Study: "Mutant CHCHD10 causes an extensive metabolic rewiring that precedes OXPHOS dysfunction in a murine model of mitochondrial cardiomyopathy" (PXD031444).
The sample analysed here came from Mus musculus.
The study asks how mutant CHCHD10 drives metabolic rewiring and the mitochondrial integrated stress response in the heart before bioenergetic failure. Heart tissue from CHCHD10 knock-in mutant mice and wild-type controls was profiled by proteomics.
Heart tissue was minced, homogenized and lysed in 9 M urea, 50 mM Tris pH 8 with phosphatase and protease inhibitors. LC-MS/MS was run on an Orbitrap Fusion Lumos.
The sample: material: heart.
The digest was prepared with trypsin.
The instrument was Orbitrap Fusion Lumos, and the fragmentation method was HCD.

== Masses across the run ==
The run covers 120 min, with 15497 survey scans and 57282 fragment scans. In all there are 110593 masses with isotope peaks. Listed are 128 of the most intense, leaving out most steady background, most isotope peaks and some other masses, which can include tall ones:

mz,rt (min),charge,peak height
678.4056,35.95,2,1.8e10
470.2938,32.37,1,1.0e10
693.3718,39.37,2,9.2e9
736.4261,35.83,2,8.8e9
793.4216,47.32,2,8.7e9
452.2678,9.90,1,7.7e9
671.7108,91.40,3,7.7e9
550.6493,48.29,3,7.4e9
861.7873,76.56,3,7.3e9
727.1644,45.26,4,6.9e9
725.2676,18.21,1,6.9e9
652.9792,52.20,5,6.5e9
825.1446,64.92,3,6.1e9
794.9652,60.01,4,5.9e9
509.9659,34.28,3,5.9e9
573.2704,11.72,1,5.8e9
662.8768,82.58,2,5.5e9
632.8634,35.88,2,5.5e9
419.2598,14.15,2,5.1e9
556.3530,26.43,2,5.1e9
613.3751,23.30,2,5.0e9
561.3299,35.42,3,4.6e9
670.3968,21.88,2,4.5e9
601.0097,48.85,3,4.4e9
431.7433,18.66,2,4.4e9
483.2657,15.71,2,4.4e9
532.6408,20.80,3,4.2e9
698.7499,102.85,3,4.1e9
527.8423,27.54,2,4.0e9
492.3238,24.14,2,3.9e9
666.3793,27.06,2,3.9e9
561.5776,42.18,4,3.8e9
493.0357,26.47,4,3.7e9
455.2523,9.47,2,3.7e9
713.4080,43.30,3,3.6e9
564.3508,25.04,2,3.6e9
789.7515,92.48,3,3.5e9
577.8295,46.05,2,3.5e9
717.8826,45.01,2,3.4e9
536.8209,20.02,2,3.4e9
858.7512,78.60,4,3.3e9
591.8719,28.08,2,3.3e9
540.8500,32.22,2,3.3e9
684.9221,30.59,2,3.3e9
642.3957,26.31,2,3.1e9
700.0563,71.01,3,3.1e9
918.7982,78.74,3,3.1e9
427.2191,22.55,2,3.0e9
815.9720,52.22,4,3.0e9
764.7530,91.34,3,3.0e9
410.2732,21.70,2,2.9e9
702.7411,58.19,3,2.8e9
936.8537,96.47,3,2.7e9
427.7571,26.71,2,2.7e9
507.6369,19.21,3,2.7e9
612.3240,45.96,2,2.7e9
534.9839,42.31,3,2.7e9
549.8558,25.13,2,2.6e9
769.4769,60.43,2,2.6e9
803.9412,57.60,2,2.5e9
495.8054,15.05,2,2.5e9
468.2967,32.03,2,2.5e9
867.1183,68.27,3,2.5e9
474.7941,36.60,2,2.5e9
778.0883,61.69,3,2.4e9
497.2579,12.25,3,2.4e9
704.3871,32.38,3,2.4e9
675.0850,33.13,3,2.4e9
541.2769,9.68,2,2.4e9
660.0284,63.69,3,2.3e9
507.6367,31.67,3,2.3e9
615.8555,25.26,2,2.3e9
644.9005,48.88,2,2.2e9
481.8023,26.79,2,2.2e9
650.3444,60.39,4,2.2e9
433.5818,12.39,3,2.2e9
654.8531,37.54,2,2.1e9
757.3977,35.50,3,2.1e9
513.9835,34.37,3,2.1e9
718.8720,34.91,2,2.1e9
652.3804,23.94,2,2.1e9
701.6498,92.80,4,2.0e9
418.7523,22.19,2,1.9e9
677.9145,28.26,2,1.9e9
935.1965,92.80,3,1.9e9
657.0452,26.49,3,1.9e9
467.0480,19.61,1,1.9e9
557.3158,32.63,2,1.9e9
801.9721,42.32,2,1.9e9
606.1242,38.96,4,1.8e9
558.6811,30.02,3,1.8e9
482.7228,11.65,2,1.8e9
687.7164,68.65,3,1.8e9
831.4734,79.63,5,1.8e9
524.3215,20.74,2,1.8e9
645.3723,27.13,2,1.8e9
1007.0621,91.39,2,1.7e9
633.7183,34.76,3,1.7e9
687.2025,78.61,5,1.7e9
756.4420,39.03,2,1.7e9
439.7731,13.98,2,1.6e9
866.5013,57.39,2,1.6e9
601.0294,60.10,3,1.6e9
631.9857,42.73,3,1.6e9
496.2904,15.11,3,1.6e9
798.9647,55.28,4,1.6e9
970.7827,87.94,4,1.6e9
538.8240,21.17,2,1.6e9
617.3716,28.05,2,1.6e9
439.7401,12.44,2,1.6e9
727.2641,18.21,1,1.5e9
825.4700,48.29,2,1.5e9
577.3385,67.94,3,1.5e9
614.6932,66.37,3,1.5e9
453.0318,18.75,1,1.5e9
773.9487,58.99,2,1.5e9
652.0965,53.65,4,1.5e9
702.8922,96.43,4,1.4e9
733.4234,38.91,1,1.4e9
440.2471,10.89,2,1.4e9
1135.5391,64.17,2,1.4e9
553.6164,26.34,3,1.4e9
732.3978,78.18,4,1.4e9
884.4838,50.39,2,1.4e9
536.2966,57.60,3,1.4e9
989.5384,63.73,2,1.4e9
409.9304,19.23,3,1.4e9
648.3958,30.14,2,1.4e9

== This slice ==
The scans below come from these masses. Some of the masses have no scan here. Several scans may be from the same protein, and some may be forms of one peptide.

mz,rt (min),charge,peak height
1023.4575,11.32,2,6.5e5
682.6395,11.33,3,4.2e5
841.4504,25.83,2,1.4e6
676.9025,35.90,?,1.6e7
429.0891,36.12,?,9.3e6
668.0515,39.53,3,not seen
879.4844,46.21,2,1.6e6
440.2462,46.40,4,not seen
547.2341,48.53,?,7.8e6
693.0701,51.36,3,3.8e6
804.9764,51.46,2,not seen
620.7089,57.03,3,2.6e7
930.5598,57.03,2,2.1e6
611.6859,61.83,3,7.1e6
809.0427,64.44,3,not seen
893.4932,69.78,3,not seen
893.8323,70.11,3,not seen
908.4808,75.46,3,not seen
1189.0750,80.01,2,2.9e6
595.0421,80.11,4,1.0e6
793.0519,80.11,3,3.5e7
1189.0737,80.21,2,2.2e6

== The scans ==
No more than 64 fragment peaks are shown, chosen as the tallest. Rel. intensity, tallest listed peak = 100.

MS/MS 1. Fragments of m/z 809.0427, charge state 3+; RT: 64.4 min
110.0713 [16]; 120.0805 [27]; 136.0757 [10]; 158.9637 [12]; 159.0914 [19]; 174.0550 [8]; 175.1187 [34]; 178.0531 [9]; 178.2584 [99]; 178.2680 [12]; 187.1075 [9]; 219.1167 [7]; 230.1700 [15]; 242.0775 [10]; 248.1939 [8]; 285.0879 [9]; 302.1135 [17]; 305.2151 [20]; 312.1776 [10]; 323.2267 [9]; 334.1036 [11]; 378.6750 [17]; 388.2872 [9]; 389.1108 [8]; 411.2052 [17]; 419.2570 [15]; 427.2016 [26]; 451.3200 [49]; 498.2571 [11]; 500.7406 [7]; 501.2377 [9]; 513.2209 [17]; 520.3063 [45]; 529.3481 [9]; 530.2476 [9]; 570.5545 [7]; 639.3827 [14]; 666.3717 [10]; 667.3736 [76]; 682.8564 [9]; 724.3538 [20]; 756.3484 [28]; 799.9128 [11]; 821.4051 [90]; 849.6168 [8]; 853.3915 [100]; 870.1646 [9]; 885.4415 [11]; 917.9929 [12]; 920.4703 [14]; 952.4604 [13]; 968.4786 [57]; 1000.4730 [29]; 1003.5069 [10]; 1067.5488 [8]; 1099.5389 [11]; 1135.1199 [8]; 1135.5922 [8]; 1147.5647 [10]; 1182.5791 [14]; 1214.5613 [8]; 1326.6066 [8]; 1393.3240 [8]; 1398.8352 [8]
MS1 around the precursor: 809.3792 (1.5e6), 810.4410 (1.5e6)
Labelled peaks: 175.1187 = y1 +R, 312.1776 = y2 +H, 498.2571 = y3 +W, 724.3538 = y5 +PE, 821.4051 = y6 +P, 411.2052 = y6++, 920.4703 = y7 +V, 419.2570 = b1 +[TMTpro]-N, 520.3063 = b2 +T, 667.3736 = b3 +F, 885.4415 = b4 +W[Dioxidation], 1000.4730 = b5 +D, 1099.5389 = b6 +V, 1214.5613 = b7 +D, 1003.5069 = y8-CH4SO, 1147.5647 = y10-CH4SO, 639.3827 = a3, 110.0713 = immonium H, 120.0805 = immonium F, 159.0914 = immonium W, 305.2151 = whole tag
Suggested sequence: [TMTpro]-NTFW[Dioxidation]DVDGSM[Oxidation]VPPEWHR (65%) / [TMTpro]-NTFWDVDGSM[Oxidation]VPPEW[Dioxidation]HR (25%)
The site of the modification is ambiguous.

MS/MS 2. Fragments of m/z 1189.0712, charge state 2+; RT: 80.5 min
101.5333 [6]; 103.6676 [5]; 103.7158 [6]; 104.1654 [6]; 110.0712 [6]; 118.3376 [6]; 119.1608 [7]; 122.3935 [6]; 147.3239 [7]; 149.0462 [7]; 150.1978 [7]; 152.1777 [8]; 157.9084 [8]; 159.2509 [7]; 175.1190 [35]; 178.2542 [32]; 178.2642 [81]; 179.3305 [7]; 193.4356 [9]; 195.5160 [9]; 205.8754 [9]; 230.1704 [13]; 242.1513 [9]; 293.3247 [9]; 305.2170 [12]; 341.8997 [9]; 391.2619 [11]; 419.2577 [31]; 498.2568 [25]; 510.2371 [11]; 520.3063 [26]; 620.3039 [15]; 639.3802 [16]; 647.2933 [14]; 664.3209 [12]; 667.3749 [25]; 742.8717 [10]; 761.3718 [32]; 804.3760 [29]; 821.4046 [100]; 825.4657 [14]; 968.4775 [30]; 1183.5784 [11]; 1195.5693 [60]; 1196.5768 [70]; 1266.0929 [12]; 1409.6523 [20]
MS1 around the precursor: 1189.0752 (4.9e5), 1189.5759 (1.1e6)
Labelled peaks: 175.1190 = y1 +R, 498.2568 = y3 +WH, 821.4046 = y6 +PPE, 1195.5693 = y10, 1409.6523 = y12 +VD, 419.2577 = b1 +[TMTpro]-N, 520.3063 = b2 +T, 667.3749 = b3 +F, 968.4775 = b5 +WD, 804.3760 = y6-NH3, 647.2933 = y11-NH3++, 391.2619 = a1, 639.3802 = a3, 510.2371 = int(PPEW), 110.0712 = immonium H, 305.2170 = whole tag, 1196.5768 = y10 isotope
Suggested sequence: [TMTpro]-NTFWDVDGSMVPPEWHR (99%)

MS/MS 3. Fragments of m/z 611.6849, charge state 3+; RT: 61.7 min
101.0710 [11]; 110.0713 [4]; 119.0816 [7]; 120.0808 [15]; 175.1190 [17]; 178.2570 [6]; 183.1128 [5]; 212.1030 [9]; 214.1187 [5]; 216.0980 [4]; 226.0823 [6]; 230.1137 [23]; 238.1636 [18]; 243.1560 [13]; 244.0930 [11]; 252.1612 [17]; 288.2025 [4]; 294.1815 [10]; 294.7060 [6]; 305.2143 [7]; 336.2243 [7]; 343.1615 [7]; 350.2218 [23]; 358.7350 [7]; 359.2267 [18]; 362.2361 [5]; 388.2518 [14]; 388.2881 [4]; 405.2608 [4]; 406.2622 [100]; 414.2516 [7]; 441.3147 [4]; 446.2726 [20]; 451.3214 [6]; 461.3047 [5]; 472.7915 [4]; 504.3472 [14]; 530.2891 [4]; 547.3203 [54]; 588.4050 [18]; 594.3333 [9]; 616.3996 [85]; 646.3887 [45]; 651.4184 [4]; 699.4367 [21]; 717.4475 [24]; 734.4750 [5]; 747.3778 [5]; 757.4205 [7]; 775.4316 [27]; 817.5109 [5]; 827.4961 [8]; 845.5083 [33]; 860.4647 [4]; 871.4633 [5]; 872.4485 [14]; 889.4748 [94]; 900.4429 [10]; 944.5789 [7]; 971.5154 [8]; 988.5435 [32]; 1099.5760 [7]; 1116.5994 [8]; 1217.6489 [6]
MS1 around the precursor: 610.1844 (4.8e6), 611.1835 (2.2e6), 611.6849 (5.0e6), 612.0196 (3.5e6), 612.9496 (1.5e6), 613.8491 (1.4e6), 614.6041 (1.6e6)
Labelled peaks: 175.1190 = y1 +R, 288.2025 = y2 +L, 446.2726 = y4 +GT, 547.3203 = y5 +T, 646.3887 = y6 +V, 775.4316 = y7 +E, 889.4748 = y8 +N, 988.5435 = y9 +V, 1116.5994 = y10 +Q, 1217.6489 = y11 +T, 406.2622 = b1 +[TMTpro]-T, 616.3996 = b3 +PI, 717.4475 = b4 +T, 845.5083 = b5 +Q, 944.5789 = b6 +V, 530.2891 = y5-NH3, 757.4205 = y7-H2O, 871.4633 = y8-H2O, 872.4485 = y8-NH3, 971.5154 = y9-NH3, 1099.5760 = y10-NH3, 699.4367 = b4-H2O, 827.4961 = b5-H2O, 588.4050 = a3, 817.5109 = a5, 212.1030 = int(TQ-H2O), 214.1187 = int(VN), 216.0980 = int(NE-CO), 226.0823 = int(NE-H2O), 230.1137 = int(TQ), 244.0930 = int(NE), 343.1615 = int(VNE), 101.0710 = immonium Q, 305.2143 = whole tag
Suggested sequence: [TMTpro]-TPITQVNEVTGTLR (99%)

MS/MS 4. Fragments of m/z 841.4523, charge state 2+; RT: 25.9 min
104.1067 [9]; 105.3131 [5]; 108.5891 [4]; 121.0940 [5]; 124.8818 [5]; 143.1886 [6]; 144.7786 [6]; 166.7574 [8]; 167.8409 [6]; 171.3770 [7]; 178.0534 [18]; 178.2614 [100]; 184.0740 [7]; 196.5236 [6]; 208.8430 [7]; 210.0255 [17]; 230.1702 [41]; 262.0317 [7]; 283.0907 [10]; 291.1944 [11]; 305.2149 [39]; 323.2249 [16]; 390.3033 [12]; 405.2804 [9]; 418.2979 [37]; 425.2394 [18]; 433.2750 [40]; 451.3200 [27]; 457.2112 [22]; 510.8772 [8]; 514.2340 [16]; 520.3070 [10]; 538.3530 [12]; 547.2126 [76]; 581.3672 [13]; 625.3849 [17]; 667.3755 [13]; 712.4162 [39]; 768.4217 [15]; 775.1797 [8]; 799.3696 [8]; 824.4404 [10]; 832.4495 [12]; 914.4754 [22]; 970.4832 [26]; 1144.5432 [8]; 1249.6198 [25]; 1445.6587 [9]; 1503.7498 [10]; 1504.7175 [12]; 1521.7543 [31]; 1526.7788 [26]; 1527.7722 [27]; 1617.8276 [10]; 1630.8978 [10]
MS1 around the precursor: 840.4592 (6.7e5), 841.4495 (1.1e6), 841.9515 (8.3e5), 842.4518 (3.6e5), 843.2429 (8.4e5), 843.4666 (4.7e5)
Labelled peaks: 451.3200 = y1 +K[TMTpro], 538.3530 = y2 +S, 625.3849 = y3 +S, 712.4162 = y4 +S, 914.4754 = y6 +SD, 1249.6198 = y9 +SFT, 433.2750 = b1 +[TMTpro]-Q, 520.3070 = b2 +S, 667.3755 = b3 +F, 768.4217 = b4 +T, 970.4832 = b6 +SD, 1144.5432 = b8 +SS, 405.2804 = a1, 832.4495 = precursor-H2O++, 305.2149 = whole tag
Suggested sequence: [TMTpro]-QSFTSDSSSK[TMTpro] (99%)

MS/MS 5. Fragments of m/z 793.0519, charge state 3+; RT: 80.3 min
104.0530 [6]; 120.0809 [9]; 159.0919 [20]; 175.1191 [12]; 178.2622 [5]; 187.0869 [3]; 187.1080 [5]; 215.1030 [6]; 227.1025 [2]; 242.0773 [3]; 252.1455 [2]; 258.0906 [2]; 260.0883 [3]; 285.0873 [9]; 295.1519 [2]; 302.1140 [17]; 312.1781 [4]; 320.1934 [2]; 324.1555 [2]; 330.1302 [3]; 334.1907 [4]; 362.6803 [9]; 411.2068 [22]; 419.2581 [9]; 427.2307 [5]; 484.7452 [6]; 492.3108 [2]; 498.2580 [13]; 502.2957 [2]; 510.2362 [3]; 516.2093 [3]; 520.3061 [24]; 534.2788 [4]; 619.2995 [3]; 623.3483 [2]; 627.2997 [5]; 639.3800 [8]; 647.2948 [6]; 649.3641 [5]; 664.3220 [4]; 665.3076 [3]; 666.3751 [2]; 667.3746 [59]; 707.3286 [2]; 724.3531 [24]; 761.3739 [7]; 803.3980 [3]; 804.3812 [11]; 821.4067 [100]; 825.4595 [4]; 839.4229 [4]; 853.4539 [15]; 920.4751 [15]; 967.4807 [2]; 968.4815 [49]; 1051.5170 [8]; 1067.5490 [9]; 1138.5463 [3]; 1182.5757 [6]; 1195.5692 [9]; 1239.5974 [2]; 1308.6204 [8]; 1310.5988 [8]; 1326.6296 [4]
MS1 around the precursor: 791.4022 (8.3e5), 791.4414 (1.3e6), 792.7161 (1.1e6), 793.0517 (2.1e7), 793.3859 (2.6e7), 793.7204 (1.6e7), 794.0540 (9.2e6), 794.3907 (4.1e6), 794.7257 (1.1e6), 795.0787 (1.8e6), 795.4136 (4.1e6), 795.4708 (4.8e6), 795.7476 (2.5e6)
Same neutral mass as scan 2, at another charge and at about the same time. The peaks in common include that scan's b1, b2, b3, b5, y1, y3, y6 and y10.
Labelled peaks: 175.1191 = y1 +R, 312.1781 = y2 +H, 498.2580 = y3 +W, 627.2997 = y4 +E, 724.3531 = y5 +P, 362.6803 = y5++, 821.4067 = y6 +P, 411.2068 = y6++, 920.4751 = y7 +V, 1051.5170 = y8 +M, 1138.5463 = y9 +S, 1195.5692 = y10 +G, 1310.5988 = y11 +D, 419.2581 = b1 +[TMTpro]-N, 520.3061 = b2 +T, 667.3746 = b3 +F, 853.4539 = b4 +W, 968.4815 = b5 +D, 1067.5490 = b6 +V, 1182.5757 = b7 +D, 1239.5974 = b8 +G, 1326.6296 = b9 +S, 295.1519 = y2-NH3, 707.3286 = y5-NH3, 803.3980 = y6-H2O, 804.3812 = y6-NH3, 647.2948 = y11-NH3++, 502.2957 = b2-H2O, 649.3641 = b3-H2O, 1308.6204 = b9-H2O, 492.3108 = a2, 639.3800 = a3, 825.4595 = a4, 187.1080 = int(DV-CO), 215.1030 = int(DV), 227.1025 = int(PE), 242.0773 = int(DGS-H2O), 260.0883 = int(DGS), 302.1140 = int(WD), 324.1555 = int(PPE), 330.1302 = int(DVD), 510.2362 = int(PPEW), 516.2093 = int(WDVD), 104.0530 = immonium M, 120.0809 = immonium F, 159.0919 = immonium W
Suggested sequence: [TMTpro]-NTFWDVDGSMVPPEWHR (99%)

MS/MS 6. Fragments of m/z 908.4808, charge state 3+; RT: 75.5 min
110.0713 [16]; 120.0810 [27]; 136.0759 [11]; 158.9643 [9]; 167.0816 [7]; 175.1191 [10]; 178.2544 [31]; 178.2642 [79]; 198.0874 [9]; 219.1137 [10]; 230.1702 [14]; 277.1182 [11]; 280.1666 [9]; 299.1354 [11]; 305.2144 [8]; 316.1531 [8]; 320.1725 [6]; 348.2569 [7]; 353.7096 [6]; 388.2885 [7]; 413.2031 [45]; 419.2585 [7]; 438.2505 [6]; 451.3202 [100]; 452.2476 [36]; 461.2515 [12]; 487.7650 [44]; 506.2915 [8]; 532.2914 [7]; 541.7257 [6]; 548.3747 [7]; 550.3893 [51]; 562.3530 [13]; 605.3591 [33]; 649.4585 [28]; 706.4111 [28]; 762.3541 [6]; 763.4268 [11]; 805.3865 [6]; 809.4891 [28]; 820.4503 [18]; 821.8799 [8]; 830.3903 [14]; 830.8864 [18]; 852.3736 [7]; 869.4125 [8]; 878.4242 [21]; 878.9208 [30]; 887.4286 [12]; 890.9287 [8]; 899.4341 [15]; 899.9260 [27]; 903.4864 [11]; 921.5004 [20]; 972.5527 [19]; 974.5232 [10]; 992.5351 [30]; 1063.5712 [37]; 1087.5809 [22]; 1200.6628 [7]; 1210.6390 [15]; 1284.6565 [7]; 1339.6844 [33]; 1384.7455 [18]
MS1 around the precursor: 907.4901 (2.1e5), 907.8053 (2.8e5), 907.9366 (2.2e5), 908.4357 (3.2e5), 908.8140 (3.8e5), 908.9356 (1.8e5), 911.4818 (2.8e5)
Labelled peaks: 451.3202 = y1 +K[TMTpro], 550.3893 = y2 +V, 649.4585 = y3 +V, 809.4891 = y4 +C[Carbamidomethyl], 972.5527 = y5 +Y, 1087.5809 = y6 +D, 1200.6628 = y7 +L, 1384.7455 = y9 +PS, 419.2585 = b1 +[TMTpro]-N, 506.2915 = b2 +S, 605.3591 = b3 +V, 706.4111 = b4 +T, 763.4268 = b5 +G, 820.4503 = b6 +G, 921.5004 = b7 +T, 992.5351 = b8 +A, 1063.5712 = b9 +A, 1210.6390 = b10 +F, 1339.6844 = b11 +E, 903.4864 = b7-H2O, 974.5232 = b8-H2O, 219.1137 = int(AF), 277.1182 = int(FE), 316.1531 = int(SLD), 413.2031 = int(PSLD), 120.0810 = immonium F, 136.0759 = immonium Y, 305.2144 = whole tag
Suggested sequence: [TMTpro]-NSVTGGTAAFEPSLDYC[Carbamidomethyl]VVK[TMTpro] (99%)

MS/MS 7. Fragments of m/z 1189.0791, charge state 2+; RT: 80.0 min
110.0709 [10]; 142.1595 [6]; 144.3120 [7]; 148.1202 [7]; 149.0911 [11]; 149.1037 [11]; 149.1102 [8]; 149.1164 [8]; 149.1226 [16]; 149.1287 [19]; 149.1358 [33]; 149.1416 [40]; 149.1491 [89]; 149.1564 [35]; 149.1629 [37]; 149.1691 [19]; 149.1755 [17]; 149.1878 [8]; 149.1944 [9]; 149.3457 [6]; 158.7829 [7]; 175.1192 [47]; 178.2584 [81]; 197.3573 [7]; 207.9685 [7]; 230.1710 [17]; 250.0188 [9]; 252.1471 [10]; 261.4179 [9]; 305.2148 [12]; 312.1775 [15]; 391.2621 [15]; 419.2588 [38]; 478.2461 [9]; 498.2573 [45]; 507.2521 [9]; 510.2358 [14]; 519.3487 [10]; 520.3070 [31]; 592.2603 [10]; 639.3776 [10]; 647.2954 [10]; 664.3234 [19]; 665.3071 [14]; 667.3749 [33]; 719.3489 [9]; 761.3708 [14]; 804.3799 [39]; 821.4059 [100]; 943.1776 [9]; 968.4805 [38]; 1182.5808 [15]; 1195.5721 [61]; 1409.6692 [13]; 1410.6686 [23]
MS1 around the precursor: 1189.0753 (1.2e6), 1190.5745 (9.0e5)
The same neutral mass as scan 5, at another charge and at about the same time. Shared peaks include that scan's b3, b5, b7, y1, y2, y3, y6 and y10.
Labelled peaks: 175.1192 = y1 +R, 312.1775 = y2 +H, 498.2573 = y3 +W, 821.4059 = y6 +PPE, 1195.5721 = y10, 1409.6692 = y12 +VD, 419.2588 = b1 +[TMTpro]-N, 520.3070 = b2 +T, 667.3749 = b3 +F, 968.4805 = b5 +WD, 1182.5808 = b7 +VD, 804.3799 = y6-NH3, 647.2954 = y11-NH3++, 391.2621 = a1, 639.3776 = a3, 510.2358 = int(PPEW), 110.0709 = immonium H, 305.2148 = whole tag
Suggested sequence: [TMTpro]-NTFWDVDGSMVPPEWHR (99%)

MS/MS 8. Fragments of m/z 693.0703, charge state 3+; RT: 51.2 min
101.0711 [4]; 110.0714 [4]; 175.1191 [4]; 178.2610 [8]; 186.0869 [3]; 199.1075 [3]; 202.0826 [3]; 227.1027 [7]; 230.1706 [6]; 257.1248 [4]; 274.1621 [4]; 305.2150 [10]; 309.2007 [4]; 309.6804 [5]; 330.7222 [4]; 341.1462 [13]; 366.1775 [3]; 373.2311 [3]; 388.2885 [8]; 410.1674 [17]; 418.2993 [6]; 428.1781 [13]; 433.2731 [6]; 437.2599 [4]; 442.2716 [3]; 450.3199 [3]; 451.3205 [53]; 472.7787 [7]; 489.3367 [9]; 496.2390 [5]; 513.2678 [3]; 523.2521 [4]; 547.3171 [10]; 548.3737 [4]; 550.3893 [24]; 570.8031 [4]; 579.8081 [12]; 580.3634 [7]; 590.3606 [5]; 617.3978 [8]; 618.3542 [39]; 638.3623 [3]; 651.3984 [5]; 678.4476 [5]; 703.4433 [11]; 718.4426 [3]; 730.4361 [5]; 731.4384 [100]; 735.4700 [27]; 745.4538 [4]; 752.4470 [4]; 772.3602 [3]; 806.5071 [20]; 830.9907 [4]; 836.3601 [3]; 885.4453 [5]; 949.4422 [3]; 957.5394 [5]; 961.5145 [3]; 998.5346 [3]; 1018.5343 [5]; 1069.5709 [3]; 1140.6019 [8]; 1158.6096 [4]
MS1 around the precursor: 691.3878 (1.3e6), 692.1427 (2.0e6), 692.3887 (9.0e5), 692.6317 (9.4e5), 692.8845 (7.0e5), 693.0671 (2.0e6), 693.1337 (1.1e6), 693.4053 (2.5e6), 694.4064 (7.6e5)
Labelled peaks: 451.3205 = y1 +K[TMTpro], 550.3893 = y2 +V, 678.4476 = y3 +Q, 735.4700 = y4 +G, 806.5071 = y5 +A, 433.2731 = b1 +[TMTpro]-Q, 547.3171 = b2 +N, 618.3542 = b3 +A, 731.4384 = b4 +L, 957.5394 = b6 +PE, 1158.6096 = b8 +NS, 718.4426 = y4-NH3, 1140.6019 = b8-H2O, 590.3606 = a3, 703.4433 = a4, 186.0869 = int(NA), 199.1075 = int(PE-CO), 202.0826 = int(NS), 227.1027 = int(PE), 257.1248 = int(AGQ), 341.1462 = int(PEN), 428.1781 = int(PENS), 101.0711 = immonium Q, 305.2150 = whole tag
Suggested sequence: [TMTpro]-QNALPENSLAGQVK[TMTpro] (99%)

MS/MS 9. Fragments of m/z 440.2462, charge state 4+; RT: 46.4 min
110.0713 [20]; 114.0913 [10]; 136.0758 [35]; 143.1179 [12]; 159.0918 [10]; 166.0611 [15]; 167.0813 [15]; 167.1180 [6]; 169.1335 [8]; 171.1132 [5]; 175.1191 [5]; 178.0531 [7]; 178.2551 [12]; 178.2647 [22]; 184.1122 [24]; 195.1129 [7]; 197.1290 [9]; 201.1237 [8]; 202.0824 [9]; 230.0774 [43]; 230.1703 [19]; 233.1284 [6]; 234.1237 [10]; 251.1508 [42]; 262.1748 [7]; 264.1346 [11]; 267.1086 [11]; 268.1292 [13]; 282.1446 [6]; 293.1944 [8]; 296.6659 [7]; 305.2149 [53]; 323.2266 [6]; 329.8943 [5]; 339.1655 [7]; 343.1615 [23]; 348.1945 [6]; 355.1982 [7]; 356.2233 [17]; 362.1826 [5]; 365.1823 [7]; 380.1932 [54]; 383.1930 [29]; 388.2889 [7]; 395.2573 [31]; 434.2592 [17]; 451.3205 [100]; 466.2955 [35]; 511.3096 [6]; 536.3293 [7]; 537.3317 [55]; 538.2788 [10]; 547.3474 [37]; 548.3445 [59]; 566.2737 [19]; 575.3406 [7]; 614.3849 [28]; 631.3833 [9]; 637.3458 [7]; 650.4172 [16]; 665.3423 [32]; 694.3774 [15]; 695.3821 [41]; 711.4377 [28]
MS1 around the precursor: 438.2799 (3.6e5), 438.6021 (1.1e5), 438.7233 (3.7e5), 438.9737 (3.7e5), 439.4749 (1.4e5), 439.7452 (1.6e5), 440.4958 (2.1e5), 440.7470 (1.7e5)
Labelled peaks: 451.3205 = y1 +K[TMTpro], 614.3849 = y2 +Y, 711.4377 = y3 +P, 356.2233 = y3++, 251.1508 = b2 +IH, 380.1932 = b3 +E, 566.2737 = b4 +W, 665.3423 = b5 +V, 362.1826 = b3-H2O, 538.2788 = a4, 637.3458 = a5, 264.1346 = int(PPS-H2O), 282.1446 = int(PPS), 383.1930 = int(PPST), 110.0713 = immonium H, 136.0758 = immonium Y, 159.0918 = immonium W, 305.2149 = whole tag
Suggested sequence: IHEWVPPSTPYK[TMTpro] (99%)

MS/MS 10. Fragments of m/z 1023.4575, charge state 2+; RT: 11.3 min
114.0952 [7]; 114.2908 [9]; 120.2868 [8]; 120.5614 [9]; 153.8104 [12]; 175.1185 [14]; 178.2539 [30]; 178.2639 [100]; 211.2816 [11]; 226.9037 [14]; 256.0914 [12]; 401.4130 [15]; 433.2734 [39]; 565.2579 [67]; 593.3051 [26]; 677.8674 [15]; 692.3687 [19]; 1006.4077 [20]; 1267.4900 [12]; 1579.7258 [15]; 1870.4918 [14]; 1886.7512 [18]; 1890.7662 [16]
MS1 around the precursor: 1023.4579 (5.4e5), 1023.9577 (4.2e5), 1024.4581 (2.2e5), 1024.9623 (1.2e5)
Labelled peaks: 175.1185 = y1 +R, 565.2579 = y5, 1267.4900 = y11, 433.2734 = b1 +[TMTpro]-Q, 593.3051 = b2 +C[Carbamidomethyl], 692.3687 = b3 +V, 1006.4077 = y9-NH3
Suggested sequence: [TMTpro]-QC[Carbamidomethyl]VSEDQQSDSESSR (90%)

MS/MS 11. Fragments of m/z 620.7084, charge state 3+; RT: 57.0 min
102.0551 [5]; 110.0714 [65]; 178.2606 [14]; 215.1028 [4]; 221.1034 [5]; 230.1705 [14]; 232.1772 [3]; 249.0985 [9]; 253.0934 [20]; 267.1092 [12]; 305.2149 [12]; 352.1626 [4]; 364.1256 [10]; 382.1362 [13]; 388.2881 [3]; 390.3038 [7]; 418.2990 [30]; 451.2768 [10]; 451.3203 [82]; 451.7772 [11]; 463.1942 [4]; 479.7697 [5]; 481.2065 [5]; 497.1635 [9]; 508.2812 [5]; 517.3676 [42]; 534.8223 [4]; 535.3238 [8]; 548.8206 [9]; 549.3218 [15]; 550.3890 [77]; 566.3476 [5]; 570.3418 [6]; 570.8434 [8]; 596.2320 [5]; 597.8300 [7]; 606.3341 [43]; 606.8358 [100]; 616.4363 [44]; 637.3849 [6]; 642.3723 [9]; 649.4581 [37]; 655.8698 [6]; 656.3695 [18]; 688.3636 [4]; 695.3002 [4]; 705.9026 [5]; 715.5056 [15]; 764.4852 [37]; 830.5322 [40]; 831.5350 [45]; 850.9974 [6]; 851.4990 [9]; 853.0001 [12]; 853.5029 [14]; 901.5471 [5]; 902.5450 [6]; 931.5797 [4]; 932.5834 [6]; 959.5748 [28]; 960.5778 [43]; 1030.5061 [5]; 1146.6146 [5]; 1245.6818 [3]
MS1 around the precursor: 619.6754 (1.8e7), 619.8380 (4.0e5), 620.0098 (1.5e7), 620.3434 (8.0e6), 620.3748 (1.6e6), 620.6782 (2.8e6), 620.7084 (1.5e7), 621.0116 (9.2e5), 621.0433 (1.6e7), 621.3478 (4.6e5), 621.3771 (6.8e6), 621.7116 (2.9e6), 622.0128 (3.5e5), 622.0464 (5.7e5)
Labelled peaks: 451.3203 = y1 +K[TMTpro], 550.3890 = y2 +V, 649.4581 = y3 +V, 764.4852 = y4 +D, 901.5471 = y5 +H, 451.2768 = y5++, 418.2990 = b1 +[TMTpro]-L, 517.3676 = b2 +V, 616.4363 = b3 +V, 715.5056 = b4 +V, 830.5322 = b5 +D, 959.5748 = b6 +E, 548.8206 = b7++ +H, 606.3341 = b8++ +D, 655.8698 = b9++ +V, 390.3038 = a1, 931.5797 = a6, 215.1028 = int(VD), 249.0985 = int(EH-H2O), 253.0934 = int(HD), 267.1092 = int(EH), 352.1626 = int(HDV), 364.1256 = int(DEH-H2O), 382.1362 = int(DEH), 481.2065 = int(VDEH), 497.1635 = int(DEHD), 102.0551 = immonium E, 110.0714 = immonium H, 305.2149 = whole tag, 902.5450 = y5 isotope
Suggested sequence: [TMTpro]-LVVVDEHDVVK[TMTpro] (99%)

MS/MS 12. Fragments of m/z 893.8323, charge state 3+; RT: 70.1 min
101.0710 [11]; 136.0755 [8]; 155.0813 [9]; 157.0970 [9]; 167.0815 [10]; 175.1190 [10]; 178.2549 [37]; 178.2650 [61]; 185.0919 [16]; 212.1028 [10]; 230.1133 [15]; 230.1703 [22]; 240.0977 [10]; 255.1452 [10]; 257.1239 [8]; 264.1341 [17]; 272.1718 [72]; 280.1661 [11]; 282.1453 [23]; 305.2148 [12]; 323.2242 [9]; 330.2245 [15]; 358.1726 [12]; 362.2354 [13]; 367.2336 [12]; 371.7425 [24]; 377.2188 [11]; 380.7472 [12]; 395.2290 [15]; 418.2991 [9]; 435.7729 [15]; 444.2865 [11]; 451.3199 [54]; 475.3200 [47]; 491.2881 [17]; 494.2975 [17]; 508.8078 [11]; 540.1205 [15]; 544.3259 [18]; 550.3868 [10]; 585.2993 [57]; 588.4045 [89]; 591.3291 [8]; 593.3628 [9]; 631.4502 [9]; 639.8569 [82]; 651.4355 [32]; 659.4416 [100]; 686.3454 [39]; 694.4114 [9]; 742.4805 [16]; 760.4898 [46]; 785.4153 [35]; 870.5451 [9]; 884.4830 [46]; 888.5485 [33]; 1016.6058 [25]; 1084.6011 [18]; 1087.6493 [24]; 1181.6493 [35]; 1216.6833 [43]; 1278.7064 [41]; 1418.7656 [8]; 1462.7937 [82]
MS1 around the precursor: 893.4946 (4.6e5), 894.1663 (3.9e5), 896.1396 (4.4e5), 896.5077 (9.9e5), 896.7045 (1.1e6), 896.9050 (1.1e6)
Labelled peaks: 175.1190 = y1 +R, 272.1718 = y2 +P, 585.2993 = y5 +PSE, 686.3454 = y6 +T, 785.4153 = y7 +V, 884.4830 = y8 +V, 1084.6011 = y10 +SI, 1181.6493 = y11 +P, 591.3291 = y11++, 1278.7064 = y12 +P, 639.8569 = y12++, 1462.7937 = y14 +PS, 362.2354 = b1 +[TMTpro]-G, 475.3200 = b2 +L, 588.4045 = b3 +L, 659.4416 = b4 +A, 760.4898 = b5 +T, 888.5485 = b6 +Q, 1016.6058 = b7 +Q, 1087.6493 = b8 +A, 1216.6833 = b9 +E, 255.1452 = y2-NH3, 742.4805 = b5-H2O, 870.5451 = b6-H2O, 631.4502 = a4, 157.0970 = int(PS-CO), 167.0815 = int(PS-H2O), 185.0919 = int(PS), 212.1028 = int(TQ-H2O), 230.1133 = int(TQ), 257.1239 = int(QQ), 264.1341 = int(PSP-H2O), 282.1453 = int(PSP), 358.1726 = int(TQQ), 395.2290 = int(PPSI), 494.2975 = int(PPSIV), 593.3628 = int(PPSIVV), 101.0710 = immonium Q, 305.2148 = whole tag
Suggested sequence: [TMTpro]-GLLATQQAEPSPPSIVVTPSEPR picked at isotope +1 (99%)

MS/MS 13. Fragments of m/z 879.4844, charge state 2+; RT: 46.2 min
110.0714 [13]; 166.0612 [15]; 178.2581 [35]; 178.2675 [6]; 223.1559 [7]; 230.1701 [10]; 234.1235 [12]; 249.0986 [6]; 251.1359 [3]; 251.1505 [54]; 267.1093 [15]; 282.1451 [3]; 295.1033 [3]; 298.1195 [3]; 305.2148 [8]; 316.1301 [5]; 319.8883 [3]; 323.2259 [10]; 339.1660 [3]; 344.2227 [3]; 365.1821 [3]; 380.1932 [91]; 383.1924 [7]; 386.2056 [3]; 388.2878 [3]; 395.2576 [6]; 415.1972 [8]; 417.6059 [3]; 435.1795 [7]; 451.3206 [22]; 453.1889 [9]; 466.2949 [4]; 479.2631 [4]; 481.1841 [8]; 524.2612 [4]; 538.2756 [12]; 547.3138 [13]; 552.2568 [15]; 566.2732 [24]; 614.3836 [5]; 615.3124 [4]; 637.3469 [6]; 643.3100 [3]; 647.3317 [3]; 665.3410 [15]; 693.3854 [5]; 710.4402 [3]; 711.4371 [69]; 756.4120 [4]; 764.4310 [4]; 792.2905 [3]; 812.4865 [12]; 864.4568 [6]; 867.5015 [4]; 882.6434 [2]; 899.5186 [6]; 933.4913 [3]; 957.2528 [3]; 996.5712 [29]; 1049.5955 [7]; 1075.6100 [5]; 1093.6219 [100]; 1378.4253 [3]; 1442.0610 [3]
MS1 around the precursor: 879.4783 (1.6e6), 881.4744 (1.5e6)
The same neutral mass as scan 9, at another charge and at about the same time. Recurring here: that scan's b2, b3, b4, b5, y1, y2 and y3.
Labelled peaks: 451.3206 = y1 +K[TMTpro], 614.3836 = y2 +Y, 711.4371 = y3 +P, 812.4865 = y4 +T, 899.5186 = y5 +S, 996.5712 = y6 +P, 1093.6219 = y7 +P, 547.3138 = y7++, 251.1505 = b2 +IH, 380.1932 = b3 +E, 566.2732 = b4 +W, 665.3410 = b5 +V, 1075.6100 = y7-H2O, 647.3317 = b5-H2O, 223.1559 = a2, 538.2756 = a4, 637.3469 = a5, 249.0986 = int(HE-H2O), 267.1093 = int(HE), 282.1451 = int(PPS), 298.1195 = int(EW-H2O), 316.1301 = int(EW), 383.1924 = int(PPST), 415.1972 = int(EWV), 435.1795 = int(HEW-H2O), 453.1889 = int(HEW), 552.2568 = int(HEWV), 643.3100 = int(PPSTPY), 110.0714 = immonium H, 305.2148 = whole tag
Suggested sequence: IHEWVPPSTPYK[TMTpro] (99%)

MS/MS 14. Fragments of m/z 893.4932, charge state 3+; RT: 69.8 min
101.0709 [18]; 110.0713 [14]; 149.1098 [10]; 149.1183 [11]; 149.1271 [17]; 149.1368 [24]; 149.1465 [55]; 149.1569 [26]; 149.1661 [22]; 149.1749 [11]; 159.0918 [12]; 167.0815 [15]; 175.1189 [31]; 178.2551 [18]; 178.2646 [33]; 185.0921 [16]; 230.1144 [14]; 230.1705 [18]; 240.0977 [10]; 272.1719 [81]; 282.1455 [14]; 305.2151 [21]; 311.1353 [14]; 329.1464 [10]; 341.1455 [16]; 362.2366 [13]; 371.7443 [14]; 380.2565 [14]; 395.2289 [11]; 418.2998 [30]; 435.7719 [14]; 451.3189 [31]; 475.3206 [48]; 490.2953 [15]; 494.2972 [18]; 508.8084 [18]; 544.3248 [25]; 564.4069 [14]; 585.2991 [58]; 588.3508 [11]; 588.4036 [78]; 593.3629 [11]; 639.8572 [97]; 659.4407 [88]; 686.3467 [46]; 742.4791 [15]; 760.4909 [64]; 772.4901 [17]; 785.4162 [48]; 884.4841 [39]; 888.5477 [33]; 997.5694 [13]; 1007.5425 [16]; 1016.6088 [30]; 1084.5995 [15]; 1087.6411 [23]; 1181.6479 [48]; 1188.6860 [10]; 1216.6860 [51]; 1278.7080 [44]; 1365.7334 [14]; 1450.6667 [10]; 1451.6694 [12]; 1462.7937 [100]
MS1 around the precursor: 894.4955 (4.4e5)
Labelled peaks: 175.1189 = y1 +R, 272.1719 = y2 +P, 585.2991 = y5 +PSE, 686.3467 = y6 +T, 785.4162 = y7 +V, 884.4841 = y8 +V, 997.5694 = y9 +I, 1084.5995 = y10 +S, 1181.6479 = y11 +P, 1278.7080 = y12 +P, 639.8572 = y12++, 1365.7334 = y13 +S, 1462.7937 = y14 +P, 362.2366 = b1 +[TMTpro]-G, 475.3206 = b2 +L, 588.4036 = b3 +L, 659.4407 = b4 +A, 760.4909 = b5 +T, 888.5477 = b6 +Q, 1016.6088 = b7 +Q, 1087.6411 = b8 +A, 1216.6860 = b9 +E, 742.4791 = b5-H2O, 1188.6860 = a9, 167.0815 = int(PS-H2O), 185.0921 = int(PS), 230.1144 = int(TQ), 282.1455 = int(PSP), 311.1353 = int(QAE-H2O), 329.1464 = int(QAE), 395.2289 = int(PPSI), 494.2972 = int(PPSIV), 593.3629 = int(PPSIVV), 101.0709 = immonium Q, 305.2151 = whole tag
Suggested sequence: [TMTpro]-GLLATQQAEPSPPSIVVTPSEPR (99%)

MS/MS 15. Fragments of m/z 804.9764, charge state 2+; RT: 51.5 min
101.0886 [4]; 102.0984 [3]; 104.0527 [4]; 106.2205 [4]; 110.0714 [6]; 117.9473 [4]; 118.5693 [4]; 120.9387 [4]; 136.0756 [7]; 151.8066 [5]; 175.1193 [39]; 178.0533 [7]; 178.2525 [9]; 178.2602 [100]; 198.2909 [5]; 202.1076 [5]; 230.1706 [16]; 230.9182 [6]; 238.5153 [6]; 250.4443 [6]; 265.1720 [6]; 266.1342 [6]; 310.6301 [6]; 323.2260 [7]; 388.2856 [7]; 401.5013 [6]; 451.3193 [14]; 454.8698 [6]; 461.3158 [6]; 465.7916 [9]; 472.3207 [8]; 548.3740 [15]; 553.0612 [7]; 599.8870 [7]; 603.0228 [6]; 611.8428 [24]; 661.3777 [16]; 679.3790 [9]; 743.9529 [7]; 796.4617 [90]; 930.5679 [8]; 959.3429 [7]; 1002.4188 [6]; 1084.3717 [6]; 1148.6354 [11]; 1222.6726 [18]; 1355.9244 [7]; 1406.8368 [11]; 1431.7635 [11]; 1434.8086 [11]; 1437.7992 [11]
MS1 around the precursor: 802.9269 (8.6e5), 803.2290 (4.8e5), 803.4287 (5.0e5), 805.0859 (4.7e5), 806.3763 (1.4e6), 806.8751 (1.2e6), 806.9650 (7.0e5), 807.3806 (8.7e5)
Labelled peaks: 175.1193 = y1 +R, 679.3790 = y5, 1148.6354 = y9, 461.3158 = b1 +[TMTpro]-R, 930.5679 = b5, 465.7916 = b5++, 1222.6726 = b7 +YE, 611.8428 = b7++, 661.3777 = b8++ +V, 796.4617 = precursor-NH3++, 136.0756 = immonium Y
Suggested sequence: [TMTpro]-RVLQEYEVLR (50%)

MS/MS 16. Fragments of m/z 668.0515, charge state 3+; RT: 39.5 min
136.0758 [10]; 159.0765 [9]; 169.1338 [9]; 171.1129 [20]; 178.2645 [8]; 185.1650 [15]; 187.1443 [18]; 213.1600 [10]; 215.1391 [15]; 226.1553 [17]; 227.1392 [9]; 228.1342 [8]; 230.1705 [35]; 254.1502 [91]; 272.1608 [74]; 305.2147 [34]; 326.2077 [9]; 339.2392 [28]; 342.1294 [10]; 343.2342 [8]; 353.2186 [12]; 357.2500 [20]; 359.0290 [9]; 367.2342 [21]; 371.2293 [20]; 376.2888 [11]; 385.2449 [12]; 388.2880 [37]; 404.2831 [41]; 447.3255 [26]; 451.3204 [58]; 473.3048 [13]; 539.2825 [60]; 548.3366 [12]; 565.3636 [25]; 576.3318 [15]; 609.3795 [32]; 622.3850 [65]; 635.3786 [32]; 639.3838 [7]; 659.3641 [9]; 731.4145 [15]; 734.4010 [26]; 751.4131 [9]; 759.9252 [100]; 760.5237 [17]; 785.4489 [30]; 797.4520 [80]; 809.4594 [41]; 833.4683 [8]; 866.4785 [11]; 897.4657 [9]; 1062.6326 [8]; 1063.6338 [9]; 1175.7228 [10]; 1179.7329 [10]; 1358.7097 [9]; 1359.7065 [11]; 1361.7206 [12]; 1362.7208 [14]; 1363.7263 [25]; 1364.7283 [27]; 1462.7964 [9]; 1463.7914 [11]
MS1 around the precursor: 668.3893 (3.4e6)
Labelled peaks: 451.3204 = y1 +K[TMTpro], 565.3636 = y2 +N, 622.3850 = y3 +G, 785.4489 = y4 +Y, 609.3795 = y5++ +K[TMTpro], 731.4145 = y7++ +ED, 759.9252 = y8++ +G, 809.4594 = y9++ +V, 171.1129 = b2 +IG, 272.1608 = b3 +T, 385.2449 = b4 +L, 548.3366 = y2-NH3, 751.4131 = y8-NH3++, 254.1502 = b3-H2O, 367.2342 = b4-H2O, 357.2500 = a4, 159.0765 = int(GT), 185.1650 = int(LV-CO), 187.1443 = int(TL-CO), 213.1600 = int(LV), 215.1391 = int(TL), 371.2293 = int(GTLV), 734.4010 = int(GEDK[TMTpro]), 136.0758 = immonium Y, 305.2147 = whole tag
Suggested sequence: IGTLVGEDK[TMTpro]YGNK[TMTpro] (90%)

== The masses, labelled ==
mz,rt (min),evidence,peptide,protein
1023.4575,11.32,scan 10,[TMTpro]-QC[Carbamidomethyl]VSEDQQSDSESSR,Tcp11l2
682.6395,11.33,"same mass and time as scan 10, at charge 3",[TMTpro]-QC[Carbamidomethyl]VSEDQQSDSESSR,Tcp11l2
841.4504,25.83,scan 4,[TMTpro]-QSFTSDSSSK[TMTpro],Tcp11l2
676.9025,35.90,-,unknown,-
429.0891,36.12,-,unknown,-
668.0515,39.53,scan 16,IGTLVGEDK[TMTpro]YGNK[TMTpro],Ndufa12
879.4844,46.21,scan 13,IHEWVPPSTPYK[TMTpro],Ndufa12
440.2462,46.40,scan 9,IHEWVPPSTPYK[TMTpro],Ndufa12
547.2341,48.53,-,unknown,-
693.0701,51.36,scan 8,[TMTpro]-QNALPENSLAGQVK[TMTpro],Tcp11l2
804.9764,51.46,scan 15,[TMTpro]-RVLQEYEVLR (uncertain),"Speg, if the peptide is right"
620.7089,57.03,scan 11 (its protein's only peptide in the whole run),[TMTpro]-LVVVDEHDVVK[TMTpro],Prkag1 (rests on one peptide)
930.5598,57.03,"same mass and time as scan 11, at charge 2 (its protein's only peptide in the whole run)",[TMTpro]-LVVVDEHDVVK[TMTpro],Prkag1 (rests on one peptide)
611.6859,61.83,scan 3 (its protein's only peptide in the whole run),[TMTpro]-TPITQVNEVTGTLR,Mrpl49 (rests on one peptide)
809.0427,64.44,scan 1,[TMTpro]-NTFW[Dioxidation]DVDGSM[Oxidation]VPPEWHR (site uncertain),Ndufa12
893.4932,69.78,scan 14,[TMTpro]-GLLATQQAEPSPPSIVVTPSEPR,Speg
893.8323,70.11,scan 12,[TMTpro]-GLLATQQAEPSPPSIVVTPSEPR picked at isotope +1,Speg
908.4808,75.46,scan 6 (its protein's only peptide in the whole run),[TMTpro]-NSVTGGTAAFEPSLDYC[Carbamidomethyl]VVK[TMTpro],Cad (rests on one peptide)
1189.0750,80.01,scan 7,[TMTpro]-NTFWDVDGSMVPPEWHR,Ndufa12
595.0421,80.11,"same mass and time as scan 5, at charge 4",[TMTpro]-NTFWDVDGSMVPPEWHR,Ndufa12
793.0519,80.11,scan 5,[TMTpro]-NTFWDVDGSMVPPEWHR,Ndufa12
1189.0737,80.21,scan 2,[TMTpro]-NTFWDVDGSMVPPEWHR,Ndufa12

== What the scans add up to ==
- Scans 1, 2, 5, 7, 9, 13 and 16: 3 peptides of NADH dehydrogenase [ubiquinone] 1 alpha subcomplex subunit 12 (Ndufa12, Q7TMF3). These scans cover residues 35-47, 72-88 and 134-145 of its 145 residues.
- Scans 4, 8 and 10: 3 peptides of T-complex protein 11-like protein 2 (Tcp11l2, Q8K1H7). These scans cover residues 8-22, 38-47 and 91-104 of its 517 residues.